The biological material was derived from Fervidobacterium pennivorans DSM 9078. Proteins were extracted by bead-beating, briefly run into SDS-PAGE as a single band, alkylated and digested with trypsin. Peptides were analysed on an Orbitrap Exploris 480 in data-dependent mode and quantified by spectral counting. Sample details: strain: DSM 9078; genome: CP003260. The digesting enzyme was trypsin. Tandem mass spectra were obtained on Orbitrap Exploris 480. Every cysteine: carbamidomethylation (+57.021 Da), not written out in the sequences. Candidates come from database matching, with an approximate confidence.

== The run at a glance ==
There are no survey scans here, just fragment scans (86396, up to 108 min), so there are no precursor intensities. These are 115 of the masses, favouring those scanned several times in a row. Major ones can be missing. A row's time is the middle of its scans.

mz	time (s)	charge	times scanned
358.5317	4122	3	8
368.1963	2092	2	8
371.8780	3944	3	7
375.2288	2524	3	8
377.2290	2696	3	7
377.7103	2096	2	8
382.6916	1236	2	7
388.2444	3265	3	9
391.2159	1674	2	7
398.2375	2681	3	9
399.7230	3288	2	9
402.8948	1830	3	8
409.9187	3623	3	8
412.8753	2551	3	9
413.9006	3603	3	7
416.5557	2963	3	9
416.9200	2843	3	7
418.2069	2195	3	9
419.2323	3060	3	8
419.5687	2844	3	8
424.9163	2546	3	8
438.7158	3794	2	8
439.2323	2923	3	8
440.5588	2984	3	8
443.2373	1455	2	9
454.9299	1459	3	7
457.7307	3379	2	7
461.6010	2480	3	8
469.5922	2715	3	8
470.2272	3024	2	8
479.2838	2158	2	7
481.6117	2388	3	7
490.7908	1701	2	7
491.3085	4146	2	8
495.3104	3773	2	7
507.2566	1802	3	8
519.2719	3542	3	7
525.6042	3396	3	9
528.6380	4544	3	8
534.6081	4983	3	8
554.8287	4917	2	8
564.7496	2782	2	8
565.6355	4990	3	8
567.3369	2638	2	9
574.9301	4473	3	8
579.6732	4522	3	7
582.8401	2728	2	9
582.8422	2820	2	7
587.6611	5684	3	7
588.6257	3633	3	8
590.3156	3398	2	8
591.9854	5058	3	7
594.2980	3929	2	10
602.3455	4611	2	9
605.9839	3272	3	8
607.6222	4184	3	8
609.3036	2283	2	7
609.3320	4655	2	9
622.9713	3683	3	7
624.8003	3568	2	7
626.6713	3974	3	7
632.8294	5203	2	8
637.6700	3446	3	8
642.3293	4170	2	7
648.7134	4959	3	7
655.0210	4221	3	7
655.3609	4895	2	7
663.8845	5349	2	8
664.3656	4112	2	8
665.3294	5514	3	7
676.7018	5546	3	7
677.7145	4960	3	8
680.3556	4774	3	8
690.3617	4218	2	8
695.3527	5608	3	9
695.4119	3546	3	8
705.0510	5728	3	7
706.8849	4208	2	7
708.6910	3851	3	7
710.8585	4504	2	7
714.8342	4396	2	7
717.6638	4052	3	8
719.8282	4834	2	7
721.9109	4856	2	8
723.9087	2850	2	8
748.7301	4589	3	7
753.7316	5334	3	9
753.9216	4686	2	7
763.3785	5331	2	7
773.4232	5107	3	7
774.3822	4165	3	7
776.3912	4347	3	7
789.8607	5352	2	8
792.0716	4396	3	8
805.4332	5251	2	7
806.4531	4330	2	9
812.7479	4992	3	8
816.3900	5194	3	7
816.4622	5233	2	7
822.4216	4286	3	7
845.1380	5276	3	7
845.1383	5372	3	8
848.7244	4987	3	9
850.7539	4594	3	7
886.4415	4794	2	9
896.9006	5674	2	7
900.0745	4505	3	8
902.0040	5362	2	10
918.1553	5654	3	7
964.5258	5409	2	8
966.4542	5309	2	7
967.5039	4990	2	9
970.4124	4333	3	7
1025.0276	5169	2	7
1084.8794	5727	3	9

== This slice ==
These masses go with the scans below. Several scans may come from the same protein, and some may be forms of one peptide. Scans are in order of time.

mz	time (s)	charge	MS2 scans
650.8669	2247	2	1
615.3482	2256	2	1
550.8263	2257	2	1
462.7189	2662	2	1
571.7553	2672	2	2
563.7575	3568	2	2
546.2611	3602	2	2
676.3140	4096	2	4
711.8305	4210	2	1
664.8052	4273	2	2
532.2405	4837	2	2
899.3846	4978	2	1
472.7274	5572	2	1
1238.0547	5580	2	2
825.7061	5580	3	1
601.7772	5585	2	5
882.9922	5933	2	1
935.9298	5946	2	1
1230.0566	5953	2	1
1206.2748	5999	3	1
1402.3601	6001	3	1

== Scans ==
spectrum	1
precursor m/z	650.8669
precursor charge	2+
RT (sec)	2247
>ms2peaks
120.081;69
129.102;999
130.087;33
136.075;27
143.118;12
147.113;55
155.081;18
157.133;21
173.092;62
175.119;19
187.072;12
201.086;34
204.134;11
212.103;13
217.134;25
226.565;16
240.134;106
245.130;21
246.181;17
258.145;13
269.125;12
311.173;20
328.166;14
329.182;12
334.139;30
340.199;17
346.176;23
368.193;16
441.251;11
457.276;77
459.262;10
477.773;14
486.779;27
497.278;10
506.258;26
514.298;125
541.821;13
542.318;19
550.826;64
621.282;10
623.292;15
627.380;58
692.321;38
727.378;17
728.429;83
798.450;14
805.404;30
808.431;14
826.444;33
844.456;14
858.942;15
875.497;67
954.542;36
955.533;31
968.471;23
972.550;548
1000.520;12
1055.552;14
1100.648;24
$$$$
Fragment matches:
129.102,y1-H2O
972.550,y9
514.298,y5
240.134,int(EK-H2O)
728.429,y7
457.276,y4
120.081,F immonium
875.497,y8
550.826,y10^2
173.092,a2
627.380,y6
147.113,y1
954.542,y9-H2O
201.086,b2
826.444,b8-H2O
130.087,y1-NH3
486.779,y9^2
217.134,int(PF-CO)
1100.648,y10
346.176,int(PFT)
245.130,int(PF)
311.173,b3-H2O
542.318,y10-NH3^2
155.081,int(GP)
246.181,y2
368.193,int(GPNV)
477.773,y9-H2O^2
844.456,b8
1055.552,b10
328.166,int(PFT-H2O)
258.145,int(EK)
212.103,int(PN)
541.821,y10-H2O^2
269.125,int(GPN)
329.182,b3
459.262,int(PFTL)
Hits:
1. AEKPFTLGPNVK, very high, 99%
From: Uncharacterized protein (Ferpe_1924, H9UEN0)

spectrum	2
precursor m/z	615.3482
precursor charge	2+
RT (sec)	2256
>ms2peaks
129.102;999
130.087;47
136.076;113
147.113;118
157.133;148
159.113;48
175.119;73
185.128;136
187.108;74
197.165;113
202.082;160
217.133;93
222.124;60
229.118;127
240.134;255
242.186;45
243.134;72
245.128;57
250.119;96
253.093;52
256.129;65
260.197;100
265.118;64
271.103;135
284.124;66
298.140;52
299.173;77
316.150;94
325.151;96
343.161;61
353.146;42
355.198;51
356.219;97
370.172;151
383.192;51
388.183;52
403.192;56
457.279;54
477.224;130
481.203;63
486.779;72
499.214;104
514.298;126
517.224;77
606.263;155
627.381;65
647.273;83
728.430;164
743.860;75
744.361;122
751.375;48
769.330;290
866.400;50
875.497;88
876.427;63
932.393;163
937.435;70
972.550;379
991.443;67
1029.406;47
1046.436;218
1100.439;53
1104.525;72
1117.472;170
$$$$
Against scan 1, this peptide measures about 71.04 Da lighter. The peaks in common include that scan's y1, y4, y5, y6, y7, y8, y9 and y9^2.
Fragment matches:
129.102,y1-H2O
972.550,y9
240.134,b2-H2O
728.430,y7
514.298,y5
147.113,y1
875.497,y8
486.779,y9^2
627.381,y6
457.279,y4
355.198,b3
130.087,y1-NH3
Hits:
1. EKPFTLGPNVK, very high, 99%
From: Uncharacterized protein (Ferpe_1924, H9UEN0)

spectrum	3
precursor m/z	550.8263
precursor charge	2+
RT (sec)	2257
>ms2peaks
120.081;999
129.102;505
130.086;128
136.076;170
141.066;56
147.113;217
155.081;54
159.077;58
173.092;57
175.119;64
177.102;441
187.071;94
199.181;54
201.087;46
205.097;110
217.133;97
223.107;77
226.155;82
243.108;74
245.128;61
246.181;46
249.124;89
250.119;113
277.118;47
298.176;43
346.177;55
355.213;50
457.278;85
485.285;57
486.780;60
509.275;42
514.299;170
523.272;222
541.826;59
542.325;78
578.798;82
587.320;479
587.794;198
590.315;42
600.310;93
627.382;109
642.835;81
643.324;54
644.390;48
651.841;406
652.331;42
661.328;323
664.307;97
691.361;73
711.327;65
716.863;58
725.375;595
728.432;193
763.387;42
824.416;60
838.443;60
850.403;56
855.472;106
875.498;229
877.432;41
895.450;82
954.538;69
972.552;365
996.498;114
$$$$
Relative to scan 2, the neutral mass is about 129.04 Da lighter. Recurring here: scan 2's y1, y4, y5, y6, y7, y8, y9 and y9^2. Moved by the same mass: that scan's b3 to 226.155 (b2 here).
Fragment matches:
120.081,F immonium
129.102,y1-H2O
972.552,y9
875.498,y8
147.113,y1
728.432,y7
514.299,y5
130.086,y1-NH3
627.382,y6
855.472,b8
457.278,y4
226.155,b2
542.325,precursor-H2O^2 M+1
954.538,b9
838.443,b8-NH3
486.780,y9^2
541.826,precursor-H2O^2
346.177,int(PFT)
355.213,b3-H2O
246.181,y2
Hits:
1. KPFTLGPNVK, very high, 99%
From: Uncharacterized protein (Ferpe_1924, H9UEN0)

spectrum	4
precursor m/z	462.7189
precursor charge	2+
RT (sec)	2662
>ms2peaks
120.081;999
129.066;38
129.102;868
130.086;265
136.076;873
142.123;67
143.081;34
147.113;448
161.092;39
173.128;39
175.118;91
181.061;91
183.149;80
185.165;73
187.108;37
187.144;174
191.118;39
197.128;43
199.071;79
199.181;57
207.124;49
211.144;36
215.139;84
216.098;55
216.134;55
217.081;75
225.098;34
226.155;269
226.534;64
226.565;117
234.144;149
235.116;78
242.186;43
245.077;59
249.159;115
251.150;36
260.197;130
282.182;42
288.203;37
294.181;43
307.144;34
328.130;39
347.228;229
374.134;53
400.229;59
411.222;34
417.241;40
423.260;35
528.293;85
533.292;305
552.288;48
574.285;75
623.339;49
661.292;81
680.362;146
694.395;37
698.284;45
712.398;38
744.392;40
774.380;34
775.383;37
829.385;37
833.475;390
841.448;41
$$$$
Fragment matches:
120.081,F immonium
129.102,y1-H2O
147.113,y1
533.292,y5
130.086,y1-NH3
347.228,y3
680.362,y6
260.197,y2
217.081,a2
245.077,b2
374.134,b3-H2O
242.186,y2-H2O
Hits:
1. EDFADSLK, very high, 98%
From: Uncharacterized protein (Ferpe_1924, H9UEN0)

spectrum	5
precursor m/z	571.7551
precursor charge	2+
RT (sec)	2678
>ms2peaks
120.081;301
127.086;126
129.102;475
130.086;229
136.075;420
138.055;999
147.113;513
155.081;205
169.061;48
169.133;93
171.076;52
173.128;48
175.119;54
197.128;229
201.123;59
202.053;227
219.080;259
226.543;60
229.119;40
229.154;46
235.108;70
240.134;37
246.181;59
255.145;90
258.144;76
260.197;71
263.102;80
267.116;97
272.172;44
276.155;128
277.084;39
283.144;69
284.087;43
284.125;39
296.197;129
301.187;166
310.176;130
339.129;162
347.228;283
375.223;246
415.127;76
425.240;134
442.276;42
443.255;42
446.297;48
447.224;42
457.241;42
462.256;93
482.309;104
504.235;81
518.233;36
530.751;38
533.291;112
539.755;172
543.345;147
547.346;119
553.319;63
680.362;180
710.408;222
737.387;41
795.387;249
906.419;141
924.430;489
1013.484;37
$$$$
Relative to scan 4, the neutral mass is about 218.07 Da heavier. Recurring here: scan 4's y1, y2, y3, y5 and y6.
Fragment matches:
147.113,y1
924.430,y8
129.102,y1-H2O
120.081,F immonium
347.228,y3
219.080,b2
795.387,y7
130.086,y1-NH3
155.081,b2-CH4SO
680.362,y6
539.755,precursor-CH4SO^2
906.419,y8-H2O
533.291,y5
462.256,y4
258.144,y5-H2O^2
260.197,y2
284.125,b3-CH4SO
Hits:
1. AM(ox)EDFADSLK, very high, 99%
From: Uncharacterized protein (Ferpe_1924, H9UEN0)

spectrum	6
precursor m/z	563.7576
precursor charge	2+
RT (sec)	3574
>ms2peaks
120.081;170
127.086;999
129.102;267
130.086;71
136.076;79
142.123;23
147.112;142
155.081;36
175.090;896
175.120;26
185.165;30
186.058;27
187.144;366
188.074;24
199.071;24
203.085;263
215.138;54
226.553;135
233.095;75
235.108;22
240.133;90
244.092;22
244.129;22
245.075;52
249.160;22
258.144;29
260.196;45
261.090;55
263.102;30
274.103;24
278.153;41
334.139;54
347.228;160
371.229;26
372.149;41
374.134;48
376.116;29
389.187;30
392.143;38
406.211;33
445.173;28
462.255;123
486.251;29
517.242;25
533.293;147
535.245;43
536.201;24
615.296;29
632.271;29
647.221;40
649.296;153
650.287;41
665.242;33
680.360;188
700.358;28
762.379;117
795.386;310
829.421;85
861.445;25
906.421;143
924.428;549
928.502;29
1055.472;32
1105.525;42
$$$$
Relative to scan 5, this peptide measures about 15.99 Da lighter. The peaks in common include that scan's y1, y2, y3, y4, y5, y6, y7 and y8. Shifted by that mass: scan 5's b2 to 203.085.
Fragment matches:
175.090,a2
924.428,y8
795.386,y7
129.102,y1-H2O
203.085,b2
680.360,y6
120.081,F immonium
347.228,y3
533.293,y5
906.421,y8-H2O
147.112,y1
462.255,y4
233.095,int(ME-CO)
130.086,y1-NH3
261.090,int(ME)
334.139,int(DFA)
245.075,int(ED)
374.134,int(EDF-H2O)
260.196,y2
392.143,int(EDF)
1055.472,y9
263.102,int(DF)
376.116,int(MED)
258.144,y5-H2O^2
274.103,int(ADS)
235.108,int(DF-CO)
Hits:
1. AMEDFADSLK, very high, 99%
From: Uncharacterized protein (Ferpe_1924, H9UEN0)

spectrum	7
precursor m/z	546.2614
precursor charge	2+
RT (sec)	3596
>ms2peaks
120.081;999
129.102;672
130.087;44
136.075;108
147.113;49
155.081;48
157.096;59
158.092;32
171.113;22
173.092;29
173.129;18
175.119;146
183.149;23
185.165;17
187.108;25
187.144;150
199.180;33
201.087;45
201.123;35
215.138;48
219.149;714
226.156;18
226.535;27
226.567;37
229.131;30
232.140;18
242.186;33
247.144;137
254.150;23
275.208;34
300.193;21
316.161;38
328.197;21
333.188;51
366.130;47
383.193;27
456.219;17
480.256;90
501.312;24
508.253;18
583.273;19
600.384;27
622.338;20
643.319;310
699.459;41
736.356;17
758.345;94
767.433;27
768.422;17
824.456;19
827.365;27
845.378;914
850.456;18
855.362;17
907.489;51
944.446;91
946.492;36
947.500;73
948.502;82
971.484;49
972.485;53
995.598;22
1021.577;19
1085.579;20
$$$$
Fragment matches:
120.081,F immonium
845.378,y7
219.149,a2
643.319,y5
175.119,y1
247.144,b2
136.075,Y immonium
758.345,y6
944.446,y8
480.256,y4
333.188,y3
366.130,int(SDY)
158.092,y1-NH3
229.131,b2-H2O
827.365,y7-H2O
187.108,int(VS)
232.140,y2
Hits:
1. FVSDYFTGR, very high, 99%
From: Uncharacterized protein (Ferpe_1924, H9UEN0)

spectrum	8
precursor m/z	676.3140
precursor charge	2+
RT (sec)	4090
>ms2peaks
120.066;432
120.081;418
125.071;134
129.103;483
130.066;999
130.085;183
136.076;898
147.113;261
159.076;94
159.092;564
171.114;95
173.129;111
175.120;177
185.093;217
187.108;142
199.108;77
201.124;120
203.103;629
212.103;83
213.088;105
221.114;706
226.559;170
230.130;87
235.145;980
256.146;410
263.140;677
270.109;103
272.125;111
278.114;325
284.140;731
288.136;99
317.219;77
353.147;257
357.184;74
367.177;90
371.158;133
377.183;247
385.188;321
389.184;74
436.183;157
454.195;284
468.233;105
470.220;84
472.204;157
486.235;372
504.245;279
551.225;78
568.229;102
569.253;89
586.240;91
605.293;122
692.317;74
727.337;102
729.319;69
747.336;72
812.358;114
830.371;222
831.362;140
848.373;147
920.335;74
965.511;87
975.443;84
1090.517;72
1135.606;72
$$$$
Fragment matches:
235.145,a2
136.076,Y immonium
284.140,int(PW)
221.114,y2
263.140,b2
203.103,y2-H2O
159.092,W immonium
120.066,y1
256.146,int(PW-CO)
486.235,y4-H2O
278.114,int(YN)
385.188,int(TPW)
504.245,y4
377.183,b3
830.371,b8-H2O
185.093,int(PD-CO)
472.204,int(PDGTT)
848.373,b8
831.362,b8-NH3
371.158,int(PDGT)
605.293,y5
213.088,int(PD)
270.109,int(PDG)
288.136,int(WT)
171.114,int(TP-CO)
159.076,int(GT)
367.177,int(TPW-H2O)
975.443,y9
212.103,int(NP)
199.108,int(TP)
389.184,y3-H2O
747.336,b7
729.319,b7-H2O
Hits:
1. VYNPDGTTPWTT, very high, 99%
From: Uncharacterized protein (Ferpe_1924, H9UEN0)

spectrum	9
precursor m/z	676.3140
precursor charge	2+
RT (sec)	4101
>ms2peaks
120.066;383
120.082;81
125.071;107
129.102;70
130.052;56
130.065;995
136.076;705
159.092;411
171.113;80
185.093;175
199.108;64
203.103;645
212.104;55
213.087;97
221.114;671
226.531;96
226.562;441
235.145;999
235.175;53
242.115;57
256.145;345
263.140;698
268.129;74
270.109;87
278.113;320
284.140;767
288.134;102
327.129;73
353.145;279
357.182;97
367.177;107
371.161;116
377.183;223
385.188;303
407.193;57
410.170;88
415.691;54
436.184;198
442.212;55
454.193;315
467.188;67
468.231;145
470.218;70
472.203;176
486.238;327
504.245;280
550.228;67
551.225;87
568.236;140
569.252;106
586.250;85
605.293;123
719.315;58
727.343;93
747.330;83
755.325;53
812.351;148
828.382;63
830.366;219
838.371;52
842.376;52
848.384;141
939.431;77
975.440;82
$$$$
The same precursor as scan 8 and at about the same time. Recurring here: that scan's b3, b7, b8, y1, y2, y4, y5 and y9.
Fragment matches:
235.145,a2
284.140,int(PW)
136.076,Y immonium
263.140,b2
221.114,y2
203.103,y2-H2O
159.092,W immonium
120.066,y1
256.145,int(PW-CO)
486.238,y4-H2O
278.113,int(YN)
385.188,int(TPW)
504.245,y4
377.183,b3
830.366,b8-H2O
472.203,int(PDGTT)
185.093,int(PD-CO)
848.384,b8
605.293,y5
367.177,int(TPW-H2O)
288.134,int(WT)
213.087,int(PD)
270.109,int(PDG)
747.330,b7
975.440,y9
171.113,int(TP-CO)
327.129,int(NPD)
199.108,int(TP)
407.193,y3
212.104,int(NP)
Hits:
1. VYNPDGTTPWTT, very high, 99%
From: Uncharacterized protein (Ferpe_1924, H9UEN0)

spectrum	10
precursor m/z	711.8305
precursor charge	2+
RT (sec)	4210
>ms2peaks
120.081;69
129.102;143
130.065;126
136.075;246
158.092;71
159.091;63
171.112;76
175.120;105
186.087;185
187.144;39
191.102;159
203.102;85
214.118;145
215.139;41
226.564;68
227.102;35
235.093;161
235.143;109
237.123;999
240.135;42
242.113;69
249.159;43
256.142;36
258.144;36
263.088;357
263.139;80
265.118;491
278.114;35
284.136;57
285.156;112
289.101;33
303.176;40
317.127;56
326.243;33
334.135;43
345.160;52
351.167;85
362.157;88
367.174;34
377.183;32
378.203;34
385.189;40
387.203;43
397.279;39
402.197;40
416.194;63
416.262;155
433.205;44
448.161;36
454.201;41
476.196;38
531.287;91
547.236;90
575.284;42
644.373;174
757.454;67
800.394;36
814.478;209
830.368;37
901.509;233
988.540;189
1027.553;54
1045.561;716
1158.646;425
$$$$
Against scan 8, the neutral mass is about 71.03 Da heavier. The peaks in common include that scan's b2 and b3. Moved by the same mass: scan 8's y1 to 191.102 (y2 here), y4 to 575.284 (y5 here).
Fragment matches:
136.075,Y immonium
191.102,y2
235.143,a2
263.139,b2
159.091,W immonium
575.284,y5
830.368,b8-H2O
377.183,b3
Hits:
1. VYNPDGTTPWTTA, low, 60%
From: Uncharacterized protein (Ferpe_1924, H9UEN0), if the peptide is right

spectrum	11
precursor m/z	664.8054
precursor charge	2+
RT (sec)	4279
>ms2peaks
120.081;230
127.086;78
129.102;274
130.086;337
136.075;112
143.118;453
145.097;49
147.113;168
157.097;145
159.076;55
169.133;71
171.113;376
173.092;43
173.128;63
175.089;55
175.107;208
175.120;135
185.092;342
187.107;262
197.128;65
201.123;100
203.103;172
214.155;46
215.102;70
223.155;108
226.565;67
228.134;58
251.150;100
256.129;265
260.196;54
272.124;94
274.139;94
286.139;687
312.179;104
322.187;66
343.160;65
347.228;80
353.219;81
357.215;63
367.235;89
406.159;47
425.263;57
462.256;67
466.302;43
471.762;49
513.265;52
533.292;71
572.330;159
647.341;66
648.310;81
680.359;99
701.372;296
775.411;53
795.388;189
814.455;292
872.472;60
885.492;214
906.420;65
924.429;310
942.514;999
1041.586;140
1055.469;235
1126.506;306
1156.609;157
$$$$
Relative to scan 6, the neutral mass is about 202.10 Da heavier. Recurring here: scan 6's y2, y3, y4, y5, y6, y7, y8 and y9.
Fragment matches:
185.092,b2-H2O
130.086,y1-NH3
924.429,y8
1126.506,y10
129.102,y1-H2O
256.129,b3-H2O
1055.469,y9
120.081,F immonium
175.107,a2
795.388,y7
203.103,b2
147.113,y1
680.359,y6
274.139,b3
347.228,y3
533.292,y5
462.256,y4
906.420,y8-H2O
260.196,y2
Hits:
1. TTAMEDFADSLK, very high, 99%
From: Uncharacterized protein (Ferpe_1924, H9UEN0)

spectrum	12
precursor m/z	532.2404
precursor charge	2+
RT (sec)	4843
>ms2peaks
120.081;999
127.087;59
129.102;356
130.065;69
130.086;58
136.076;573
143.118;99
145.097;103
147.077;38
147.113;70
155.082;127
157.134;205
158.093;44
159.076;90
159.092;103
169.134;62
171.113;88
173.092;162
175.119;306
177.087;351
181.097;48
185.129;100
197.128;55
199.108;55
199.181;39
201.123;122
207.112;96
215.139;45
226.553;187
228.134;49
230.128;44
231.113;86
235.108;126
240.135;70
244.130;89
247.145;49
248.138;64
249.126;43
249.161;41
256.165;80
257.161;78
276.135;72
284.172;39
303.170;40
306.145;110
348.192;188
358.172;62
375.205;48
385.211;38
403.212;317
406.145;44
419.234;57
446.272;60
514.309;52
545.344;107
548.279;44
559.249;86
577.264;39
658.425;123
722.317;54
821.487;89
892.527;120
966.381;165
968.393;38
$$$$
Fragment matches:
120.081,F immonium
136.076,Y immonium
177.087,y2
306.145,y3-H2O
159.076,y2-H2O
559.249,b5-H2O
276.135,b2
248.138,a2
358.172,b3-NH3
722.317,b6-H2O
375.205,b3
577.264,b5
Hits:
1. QFVSDYFTG, high, 95%
From: Uncharacterized protein (Ferpe_1924, H9UEN0)

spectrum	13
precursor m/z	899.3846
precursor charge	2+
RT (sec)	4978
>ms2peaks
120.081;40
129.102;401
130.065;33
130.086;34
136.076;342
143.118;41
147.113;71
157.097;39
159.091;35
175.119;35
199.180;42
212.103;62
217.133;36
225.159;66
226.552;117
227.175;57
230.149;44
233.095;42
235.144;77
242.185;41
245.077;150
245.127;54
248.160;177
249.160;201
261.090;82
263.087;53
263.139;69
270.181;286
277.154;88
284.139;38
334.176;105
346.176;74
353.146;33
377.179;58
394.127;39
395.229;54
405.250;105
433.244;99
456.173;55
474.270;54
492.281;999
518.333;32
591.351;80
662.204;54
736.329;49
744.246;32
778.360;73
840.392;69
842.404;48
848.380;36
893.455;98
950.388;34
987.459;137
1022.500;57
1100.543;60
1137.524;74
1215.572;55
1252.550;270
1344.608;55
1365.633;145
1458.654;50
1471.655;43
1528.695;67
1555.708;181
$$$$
Relative to scan 8, the neutral mass is about 446.14 Da heavier. Shared peaks include scan 8's b2, b3 and b8. Shifted by that mass: scan 8's y4 to 950.388 (y8 here).
Fragment matches:
136.076,Y immonium
245.077,y2-H2O
235.144,a2
263.139,b2
377.179,b3
245.127,b2-H2O
263.087,y2
394.127,y3
848.380,b8
159.091,W immonium
950.388,y8
Hits:
1. VYNPDGTTPWTTAMED, moderate, 75%
From: Uncharacterized protein (Ferpe_1924, H9UEN0), if the peptide is right

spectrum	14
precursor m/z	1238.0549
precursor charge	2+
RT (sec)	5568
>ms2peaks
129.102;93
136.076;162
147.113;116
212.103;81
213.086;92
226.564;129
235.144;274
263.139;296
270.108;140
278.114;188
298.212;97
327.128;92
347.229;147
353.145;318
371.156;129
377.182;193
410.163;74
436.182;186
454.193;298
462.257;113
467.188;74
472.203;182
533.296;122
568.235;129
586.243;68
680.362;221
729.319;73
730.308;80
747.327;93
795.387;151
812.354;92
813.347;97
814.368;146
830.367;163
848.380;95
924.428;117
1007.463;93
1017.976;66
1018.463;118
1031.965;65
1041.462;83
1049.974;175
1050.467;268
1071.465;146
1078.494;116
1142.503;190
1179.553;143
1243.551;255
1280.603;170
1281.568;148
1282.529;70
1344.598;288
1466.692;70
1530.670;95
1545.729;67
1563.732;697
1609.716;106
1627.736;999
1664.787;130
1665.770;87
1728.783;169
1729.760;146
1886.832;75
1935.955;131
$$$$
Compared with scan 5, this peptide measures about 1332.60 Da heavier. Recurring here: scan 5's y1, y3, y4, y5, y6, y7 and y8.
Fragment matches:
1627.736,y14
1563.732,y14-CH4SO
263.139,b2
1344.598,y12
235.144,a2
1050.467,y19^2 M+1
1243.551,y11
680.362,y6
377.182,b3
1142.503,y10
278.114,int(YN)
472.203,int(PDGTT)
1049.974,y19^2
1280.603,y12-CH4SO
1728.783,y15
830.367,b8-H2O
136.076,Y immonium
795.387,y7
347.229,y3
1071.465,y9
814.368,y14^2
1179.553,y11-CH4SO
270.108,int(PDG)
1664.787,y15-CH4SO
371.156,int(PDGT)
533.296,y5
924.428,y8
147.113,y1
462.257,y4
1609.716,y14-H2O
1530.670,y13
848.380,b8
1007.463,y9-CH4SO
129.102,y1-H2O
747.327,b7
213.086,int(PD)
327.128,int(NPD)
1041.462,y19-NH3^2
212.103,int(NP)
730.308,b7-NH3
1886.832,y17
729.319,b7-H2O
Hits:
1. VYNPDGTTPWTTAM(ox)EDFADSLK, very high, 99%
From: Uncharacterized protein (Ferpe_1924, H9UEN0)

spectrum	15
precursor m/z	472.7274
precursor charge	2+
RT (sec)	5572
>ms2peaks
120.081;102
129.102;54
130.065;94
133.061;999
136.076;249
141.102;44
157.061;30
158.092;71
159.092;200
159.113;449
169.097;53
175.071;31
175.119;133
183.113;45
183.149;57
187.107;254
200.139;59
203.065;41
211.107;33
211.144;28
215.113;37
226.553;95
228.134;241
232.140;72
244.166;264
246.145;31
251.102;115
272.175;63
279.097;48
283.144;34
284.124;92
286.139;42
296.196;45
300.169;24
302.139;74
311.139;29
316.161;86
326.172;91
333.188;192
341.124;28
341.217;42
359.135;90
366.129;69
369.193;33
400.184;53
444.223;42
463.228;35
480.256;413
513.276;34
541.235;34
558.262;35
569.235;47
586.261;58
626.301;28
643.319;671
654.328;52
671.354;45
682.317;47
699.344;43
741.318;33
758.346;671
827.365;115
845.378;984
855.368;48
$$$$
Compared with scan 7, this peptide measures about 147.07 Da lighter. Shared peaks include scan 7's y1, y2, y3, y4, y5, y6 and y7.
Fragment matches:
845.378,y7
758.346,y6
643.319,y5
159.113,a2
480.256,y4
187.107,b2
136.076,Y immonium
333.188,y3
175.119,y1
251.102,int(DY-CO)
827.365,y7-H2O
120.081,F immonium
284.124,b3-H2O
316.161,y3-NH3
232.140,y2
158.092,y1-NH3
366.129,int(SDY)
169.097,b2-H2O
279.097,int(DY)
203.065,int(SD)
215.113,y2-NH3
463.228,y4-NH3
283.144,int(YF-CO)
741.318,y6-NH3
175.071,int(SD-CO)
311.139,int(YF)
Hits:
1. VSDYFTGR, very high, 99%
From: Uncharacterized protein (Ferpe_1924, H9UEN0)

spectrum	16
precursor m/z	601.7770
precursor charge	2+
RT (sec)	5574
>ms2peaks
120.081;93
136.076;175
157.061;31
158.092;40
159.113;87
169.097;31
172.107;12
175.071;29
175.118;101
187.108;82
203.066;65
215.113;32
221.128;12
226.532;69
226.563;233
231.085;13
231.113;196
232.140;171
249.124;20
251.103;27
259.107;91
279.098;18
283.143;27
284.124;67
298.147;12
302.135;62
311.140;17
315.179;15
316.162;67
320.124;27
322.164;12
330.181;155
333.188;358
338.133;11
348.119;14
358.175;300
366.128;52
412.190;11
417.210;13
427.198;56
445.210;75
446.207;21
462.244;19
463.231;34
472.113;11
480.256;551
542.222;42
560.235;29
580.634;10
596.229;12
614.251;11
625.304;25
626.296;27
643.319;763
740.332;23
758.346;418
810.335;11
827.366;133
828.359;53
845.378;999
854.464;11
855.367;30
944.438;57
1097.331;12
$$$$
Against scan 7, the neutral mass is about 111.03 Da heavier. The peaks in common include that scan's y1, y2, y3, y4, y5, y6, y7 and y8. Moved by the same mass: scan 7's b2 to 358.175 (b3 here).
Fragment matches:
845.378,y7
643.319,y5
480.256,y4
758.346,y6
333.188,y3
358.175,b3
231.113,a2
136.076,Y immonium
232.140,y2
330.181,a3
827.366,y7-H2O
175.118,y1
120.081,F immonium
259.107,b2
159.113,int(VS-CO)
187.108,int(VS)
445.210,b4
316.162,y3-NH3
284.124,int(VSD-H2O)
203.066,int(SD)
302.135,int(VSD)
944.438,y8
427.198,b4-H2O
366.128,int(SDY)
542.222,b5-H2O
158.092,y1-NH3
463.231,y4-NH3
215.113,y2-NH3
169.097,int(VS-H2O)
175.071,int(SD-CO)
560.235,b5
283.143,int(YF-CO)
251.103,int(DY-CO)
626.296,y5-NH3
625.304,y5-H2O
740.332,y6-H2O
249.124,int(FT)
462.244,y4-H2O
279.098,int(DY)
311.140,int(YF)
315.179,y3-H2O
348.119,int(SDY-H2O)
417.210,a4
221.128,int(FT-CO)
322.164,y5^2
Hits:
1. (pyro)-QFVSDYFTGR, very high, 99%
From: Uncharacterized protein (Ferpe_1924, H9UEN0)

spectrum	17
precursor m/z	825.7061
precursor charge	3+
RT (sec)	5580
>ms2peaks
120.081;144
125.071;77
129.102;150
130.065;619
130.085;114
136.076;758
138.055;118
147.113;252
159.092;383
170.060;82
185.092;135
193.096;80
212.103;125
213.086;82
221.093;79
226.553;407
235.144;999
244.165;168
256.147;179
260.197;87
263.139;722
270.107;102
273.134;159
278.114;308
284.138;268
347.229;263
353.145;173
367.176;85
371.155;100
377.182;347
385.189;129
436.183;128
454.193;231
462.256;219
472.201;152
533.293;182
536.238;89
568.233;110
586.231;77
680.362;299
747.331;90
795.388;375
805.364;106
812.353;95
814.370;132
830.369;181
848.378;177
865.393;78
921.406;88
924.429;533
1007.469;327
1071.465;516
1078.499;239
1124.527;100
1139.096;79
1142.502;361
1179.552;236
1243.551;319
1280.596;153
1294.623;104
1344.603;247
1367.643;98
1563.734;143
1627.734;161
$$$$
The same neutral mass as scan 14, at another charge and at about the same time. Recurring here: that scan's y7, y8, y9, y10, y11, y12, y14 and y14^2.
Fragment matches:
235.144,a2
136.076,Y immonium
263.139,b2
924.429,y8
1071.465,y9
159.092,W immonium
795.388,y7
1142.502,y10
377.182,b3
1007.469,y9-CH4SO
1243.551,y11
278.114,int(YN)
680.362,y6
284.138,int(PW)
347.229,y3
147.113,y1
1344.603,y12
1078.499,y10-CH4SO
1179.552,y11-CH4SO
462.256,y4
533.293,y5
830.369,b8-H2O
256.147,int(PW-CO)
848.378,b8
1627.734,y14
1280.596,y12-CH4SO
472.201,int(PDGTT)
129.102,y1-H2O
120.081,F immonium
1563.734,y14-CH4SO
185.092,int(PD-CO)
814.370,y14^2
385.189,int(TPW)
212.103,int(NP)
130.085,y1-NH3
805.364,y14-H2O^2
270.107,int(PDG)
371.155,int(PDGT)
747.331,b7
536.238,y9^2
260.197,y2
367.176,int(TPW-H2O)
213.086,int(PD)
Hits:
1. VYNPDGTTPWTTAM(ox)EDFADSLK, very high, 99%
From: Uncharacterized protein (Ferpe_1924, H9UEN0)

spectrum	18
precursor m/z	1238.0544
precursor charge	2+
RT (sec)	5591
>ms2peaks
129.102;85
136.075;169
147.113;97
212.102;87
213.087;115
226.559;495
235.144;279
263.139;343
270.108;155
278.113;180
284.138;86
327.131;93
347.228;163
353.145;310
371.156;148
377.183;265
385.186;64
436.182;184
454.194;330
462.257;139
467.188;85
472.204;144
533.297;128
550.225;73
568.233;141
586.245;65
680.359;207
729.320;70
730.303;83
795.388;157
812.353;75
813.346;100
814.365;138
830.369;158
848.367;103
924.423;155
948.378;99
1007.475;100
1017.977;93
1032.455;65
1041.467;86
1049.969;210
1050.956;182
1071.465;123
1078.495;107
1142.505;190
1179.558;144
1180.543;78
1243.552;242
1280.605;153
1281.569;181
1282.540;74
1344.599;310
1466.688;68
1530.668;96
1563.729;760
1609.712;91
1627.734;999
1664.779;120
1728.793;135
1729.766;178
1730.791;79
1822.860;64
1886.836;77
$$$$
The same precursor as scan 14 and at about the same time. The peaks in common include that scan's y11, y12, y13, y14, y14^2, y15, y17 and y19^2.
Fragment matches:
1627.734,y14
1563.729,y14-CH4SO
263.139,b2
1344.599,y12
235.144,a2
377.183,b3
1243.552,y11
1049.969,y19^2
680.359,y6
1142.505,y10
278.113,int(YN)
136.075,Y immonium
347.228,y3
830.369,b8-H2O
795.388,y7
270.108,int(PDG)
924.423,y8
1280.605,y12-CH4SO
371.156,int(PDGT)
472.204,int(PDGTT)
1179.558,y11-CH4SO
462.257,y4
814.365,y14^2
1728.793,y15
533.297,y5
1071.465,y9
1664.779,y15-CH4SO
213.087,int(PD)
848.367,b8
147.113,y1
1530.668,y13
327.131,int(NPD)
1609.712,y14-H2O
212.102,int(NP)
284.138,int(PW)
1041.467,y19-NH3^2
129.102,y1-H2O
730.303,b7-NH3
1886.836,y17
729.320,b7-H2O
1466.688,y13-CH4SO
1822.860,y17-CH4SO
385.186,int(TPW)
Hits:
1. VYNPDGTTPWTTAM(ox)EDFADSLK, very high, 99%
From: Uncharacterized protein (Ferpe_1924, H9UEN0)

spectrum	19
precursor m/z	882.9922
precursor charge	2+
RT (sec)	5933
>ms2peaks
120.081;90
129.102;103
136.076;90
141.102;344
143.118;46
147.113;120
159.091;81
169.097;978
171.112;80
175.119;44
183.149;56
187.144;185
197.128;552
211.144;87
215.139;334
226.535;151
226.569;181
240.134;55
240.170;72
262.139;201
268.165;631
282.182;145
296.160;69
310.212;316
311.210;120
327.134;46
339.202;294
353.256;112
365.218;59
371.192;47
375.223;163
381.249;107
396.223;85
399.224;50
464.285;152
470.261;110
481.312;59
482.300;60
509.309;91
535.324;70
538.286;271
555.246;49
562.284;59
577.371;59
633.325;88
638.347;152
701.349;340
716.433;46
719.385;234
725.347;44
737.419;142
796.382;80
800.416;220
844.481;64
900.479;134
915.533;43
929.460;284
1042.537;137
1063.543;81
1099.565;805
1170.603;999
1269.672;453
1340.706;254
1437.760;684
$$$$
Fragment matches:
1170.603,y10
169.097,int(PA)
1099.565,y9
1437.760,y13
268.165,int(PAV)
197.128,b2-H2O
1269.672,y11
141.102,int(PA-CO)
701.349,y5
215.139,b2
310.212,b3-H2O
339.202,int(PAVA)
929.460,y7
538.286,y4
1340.706,y12
719.385,y13^2
800.416,y6
262.139,y2
187.144,a2
375.223,y3
282.182,int(LPA)
1042.537,y8
147.113,y1
381.249,int(LPAV)
129.102,y1-H2O
509.309,int(PAVAGL)
136.076,Y immonium
211.144,int(LP)
396.223,int(PAVAG)
171.112,int(AV)
577.371,b6-H2O
183.149,int(LP-CO)
399.224,int(GLEV)
555.246,int(EVYY)
371.192,int(AGLE)
143.118,int(AV-CO)
327.134,int(YY)
Hits:
1. LTLPAVAGLEVYYLDK, very high, 99%
From: Uncharacterized protein (Ferpe_1924, H9UEN0)

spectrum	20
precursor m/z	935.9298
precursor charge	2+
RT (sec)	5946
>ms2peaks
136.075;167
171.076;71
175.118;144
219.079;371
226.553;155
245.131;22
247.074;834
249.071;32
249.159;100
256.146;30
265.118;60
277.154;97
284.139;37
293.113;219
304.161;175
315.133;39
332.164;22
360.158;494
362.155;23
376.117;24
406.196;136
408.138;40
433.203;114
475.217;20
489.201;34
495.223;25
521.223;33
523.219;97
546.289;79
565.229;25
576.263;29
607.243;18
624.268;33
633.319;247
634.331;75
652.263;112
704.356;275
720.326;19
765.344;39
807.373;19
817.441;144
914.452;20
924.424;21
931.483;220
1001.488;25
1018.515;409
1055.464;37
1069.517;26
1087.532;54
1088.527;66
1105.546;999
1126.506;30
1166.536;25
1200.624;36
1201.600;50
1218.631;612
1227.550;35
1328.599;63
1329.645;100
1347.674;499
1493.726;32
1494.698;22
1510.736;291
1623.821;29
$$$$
Against scan 11, the neutral mass is about 542.25 Da heavier. Recurring here: scan 11's y8, y9 and y10.
Fragment matches:
1328.599,y12
1055.464,y9
1227.550,y11
1126.506,y10
924.424,y8
Hits:
1. GTTPWTTAMEDFADSLK, moderate, 65%
From: Uncharacterized protein (Ferpe_1924, H9UEN0), if the peptide is right

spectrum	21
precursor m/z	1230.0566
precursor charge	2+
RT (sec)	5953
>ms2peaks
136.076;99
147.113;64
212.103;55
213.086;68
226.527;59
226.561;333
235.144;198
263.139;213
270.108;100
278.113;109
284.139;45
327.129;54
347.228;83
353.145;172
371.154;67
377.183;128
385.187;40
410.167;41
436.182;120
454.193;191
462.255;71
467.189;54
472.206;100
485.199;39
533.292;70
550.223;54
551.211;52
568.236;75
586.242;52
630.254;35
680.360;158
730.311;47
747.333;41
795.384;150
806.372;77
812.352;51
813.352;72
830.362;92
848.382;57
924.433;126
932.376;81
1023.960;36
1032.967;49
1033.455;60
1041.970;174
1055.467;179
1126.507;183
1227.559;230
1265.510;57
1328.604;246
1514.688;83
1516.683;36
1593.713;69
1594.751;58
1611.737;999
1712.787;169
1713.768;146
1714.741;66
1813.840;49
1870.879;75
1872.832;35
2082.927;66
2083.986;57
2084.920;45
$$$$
Against scan 18, the neutral mass is about 16.00 Da lighter. Recurring here: that scan's b8, y1, y3, y4, y5, y6, y7 and y8. Shifted by that mass: scan 18's y9 to 1055.467, y10 to 1126.507, y11 to 1227.559, y12 to 1328.604, y13 to 1514.688.
Fragment matches:
1611.737,y14
1328.604,y12
1227.559,y11
263.139,b2
235.144,a2
1126.507,y10
1055.467,y9
1041.970,y19^2
1712.787,y15
680.360,y6
795.384,y7
377.183,b3
924.433,y8
278.113,int(YN)
270.108,int(PDG)
472.206,int(PDGTT)
136.076,Y immonium
830.362,b8-H2O
1514.688,y13
347.228,y3
806.372,y14^2
462.255,y4
533.292,y5
1593.713,y14-H2O
213.086,int(PD)
371.154,int(PDGT)
2082.927,y19
147.113,y1
1033.455,y19-NH3^2
848.382,b8
212.103,int(NP)
327.129,int(NPD)
1032.967,y19-H2O^2
1813.840,y16
730.311,b7-NH3
284.139,int(PW)
747.333,b7
385.187,int(TPW)
Hits:
1. VYNPDGTTPWTTAMEDFADSLK, very high, 99%
From: Uncharacterized protein (Ferpe_1924, H9UEN0)

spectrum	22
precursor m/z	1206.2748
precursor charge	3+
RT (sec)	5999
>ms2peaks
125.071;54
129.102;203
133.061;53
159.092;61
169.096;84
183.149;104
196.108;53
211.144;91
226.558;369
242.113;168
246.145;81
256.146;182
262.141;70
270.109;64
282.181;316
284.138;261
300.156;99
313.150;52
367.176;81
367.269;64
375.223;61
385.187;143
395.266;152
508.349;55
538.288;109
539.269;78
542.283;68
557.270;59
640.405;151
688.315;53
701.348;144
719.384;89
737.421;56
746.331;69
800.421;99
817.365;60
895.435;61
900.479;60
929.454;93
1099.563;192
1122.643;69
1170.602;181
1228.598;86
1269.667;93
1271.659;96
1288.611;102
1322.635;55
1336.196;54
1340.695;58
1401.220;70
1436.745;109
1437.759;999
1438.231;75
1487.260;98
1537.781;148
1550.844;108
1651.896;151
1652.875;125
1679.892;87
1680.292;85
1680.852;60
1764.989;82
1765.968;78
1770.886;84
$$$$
Against scan 19, the neutral mass is about 1851.83 Da heavier. Recurring here: that scan's y6, y7, y9, y10, y11, y12, y13 and y13^2.
Fragment matches:
1437.759,y13
282.181,int(LPA)
284.138,int(PW)
129.102,y1-H2O
1099.563,y9
256.146,int(PW-CO)
1170.602,y10
242.113,b3-H2O
1651.896,y15
1537.781,y28^2
701.348,y5
385.187,int(TPW)
538.288,y4
1436.745,y26^2
1550.844,y14
183.149,int(LP-CO)
300.156,int(TTP)
800.421,y6
1487.260,y27^2
1269.667,y11
929.454,y7
211.144,int(LP)
719.384,y13^2
169.096,int(PA)
1764.989,y16
367.176,int(TPW-H2O)
1401.220,y25^2
262.141,y2
159.092,W immonium
375.223,y3
557.270,int(PWTTA)
1340.695,y12
688.315,int(PWTTAM)
Hits:
1. GTTPWTTAMEDFADSLKLTLPAVAGLEVYYLDK, very high, 99%
From: Uncharacterized protein (Ferpe_1924, H9UEN0)

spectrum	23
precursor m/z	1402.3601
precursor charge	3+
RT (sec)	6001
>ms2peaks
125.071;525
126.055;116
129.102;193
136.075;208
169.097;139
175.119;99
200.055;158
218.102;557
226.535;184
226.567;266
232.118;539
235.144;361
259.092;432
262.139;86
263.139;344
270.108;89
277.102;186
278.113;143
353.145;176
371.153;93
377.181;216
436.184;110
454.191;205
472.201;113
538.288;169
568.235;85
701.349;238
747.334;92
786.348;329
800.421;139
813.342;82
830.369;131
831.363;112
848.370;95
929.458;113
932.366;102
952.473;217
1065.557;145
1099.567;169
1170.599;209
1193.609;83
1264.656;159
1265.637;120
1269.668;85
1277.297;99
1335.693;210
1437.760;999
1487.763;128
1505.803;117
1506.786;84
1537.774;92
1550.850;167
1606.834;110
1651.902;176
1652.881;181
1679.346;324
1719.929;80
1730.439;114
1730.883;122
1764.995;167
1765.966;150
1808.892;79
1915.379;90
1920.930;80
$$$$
Relative to scan 22, this peptide measures about 588.26 Da heavier. Shared peaks include that scan's y9, y10, y11, y13, y14, y15, y16 and y28^2.
Fragment matches:
1437.760,y13
235.144,a2
263.139,b2
1679.346,y30^2
701.349,y5
377.181,b3
1335.693,y24^2
1170.599,y10
136.075,Y immonium
129.102,y1-H2O
1651.902,y15
538.288,y4
1099.567,y9
1550.850,y14
1764.995,y16
278.113,int(YN)
169.097,int(PA)
800.421,y6
830.369,b8-H2O
472.201,int(PDGTT)
929.458,y7
831.363,b8-NH3
848.370,b8
371.153,int(PDGT)
1537.774,y28^2
747.334,b7
270.108,int(PDG)
262.139,y2
1269.668,y11
1808.892,y33^2
Hits:
1. VYNPDGTTPWTTAMEDFADSLKLTLPAVAGLEVYYLDK, very high, 99%
From: Uncharacterized protein (Ferpe_1924, H9UEN0)

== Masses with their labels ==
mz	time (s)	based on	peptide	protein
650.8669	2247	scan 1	AEKPFTLGPNVK	Uncharacterized protein (H9UEN0)
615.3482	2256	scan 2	EKPFTLGPNVK	Uncharacterized protein (H9UEN0)
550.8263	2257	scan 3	KPFTLGPNVK	Uncharacterized protein (H9UEN0)
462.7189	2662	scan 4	EDFADSLK	Uncharacterized protein (H9UEN0)
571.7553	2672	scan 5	AM(ox)EDFADSLK	Uncharacterized protein (H9UEN0)
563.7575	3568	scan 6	AMEDFADSLK	Uncharacterized protein (H9UEN0)
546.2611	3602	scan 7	FVSDYFTGR	Uncharacterized protein (H9UEN0)
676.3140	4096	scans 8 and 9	VYNPDGTTPWTT	Uncharacterized protein (H9UEN0)
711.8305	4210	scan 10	VYNPDGTTPWTTA (uncertain)	Uncharacterized protein (H9UEN0), if the peptide is right
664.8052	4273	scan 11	TTAMEDFADSLK	Uncharacterized protein (H9UEN0)
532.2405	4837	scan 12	QFVSDYFTG	Uncharacterized protein (H9UEN0)
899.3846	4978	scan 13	VYNPDGTTPWTTAMED (uncertain)	Uncharacterized protein (H9UEN0), if the peptide is right
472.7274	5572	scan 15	VSDYFTGR	Uncharacterized protein (H9UEN0)
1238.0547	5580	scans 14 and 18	VYNPDGTTPWTTAM(ox)EDFADSLK	Uncharacterized protein (H9UEN0)
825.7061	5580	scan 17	VYNPDGTTPWTTAM(ox)EDFADSLK	Uncharacterized protein (H9UEN0)
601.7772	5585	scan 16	(pyro)-QFVSDYFTGR	Uncharacterized protein (H9UEN0)
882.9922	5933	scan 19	LTLPAVAGLEVYYLDK	Uncharacterized protein (H9UEN0)
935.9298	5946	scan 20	GTTPWTTAMEDFADSLK (uncertain)	Uncharacterized protein (H9UEN0), if the peptide is right
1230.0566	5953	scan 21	VYNPDGTTPWTTAMEDFADSLK	Uncharacterized protein (H9UEN0)
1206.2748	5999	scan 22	GTTPWTTAMEDFADSLKLTLPAVAGLEVYYLDK	Uncharacterized protein (H9UEN0)
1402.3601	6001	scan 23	VYNPDGTTPWTTAMEDFADSLKLTLPAVAGLEVYYLDK	Uncharacterized protein (H9UEN0)

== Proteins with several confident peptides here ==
- Scans 1, 2, 3, 4, 5, 6, 7, 8, 9, 11, 12, 14, 15, 16, 17, 18, 19, 21, 22 and 23: 15 peptides of Uncharacterized protein (Ferpe_1924, H9UEN0). These scans cover residues 20-31 and 107-154 of its 445 residues. Scans 10, 13 and 20 may belong here too.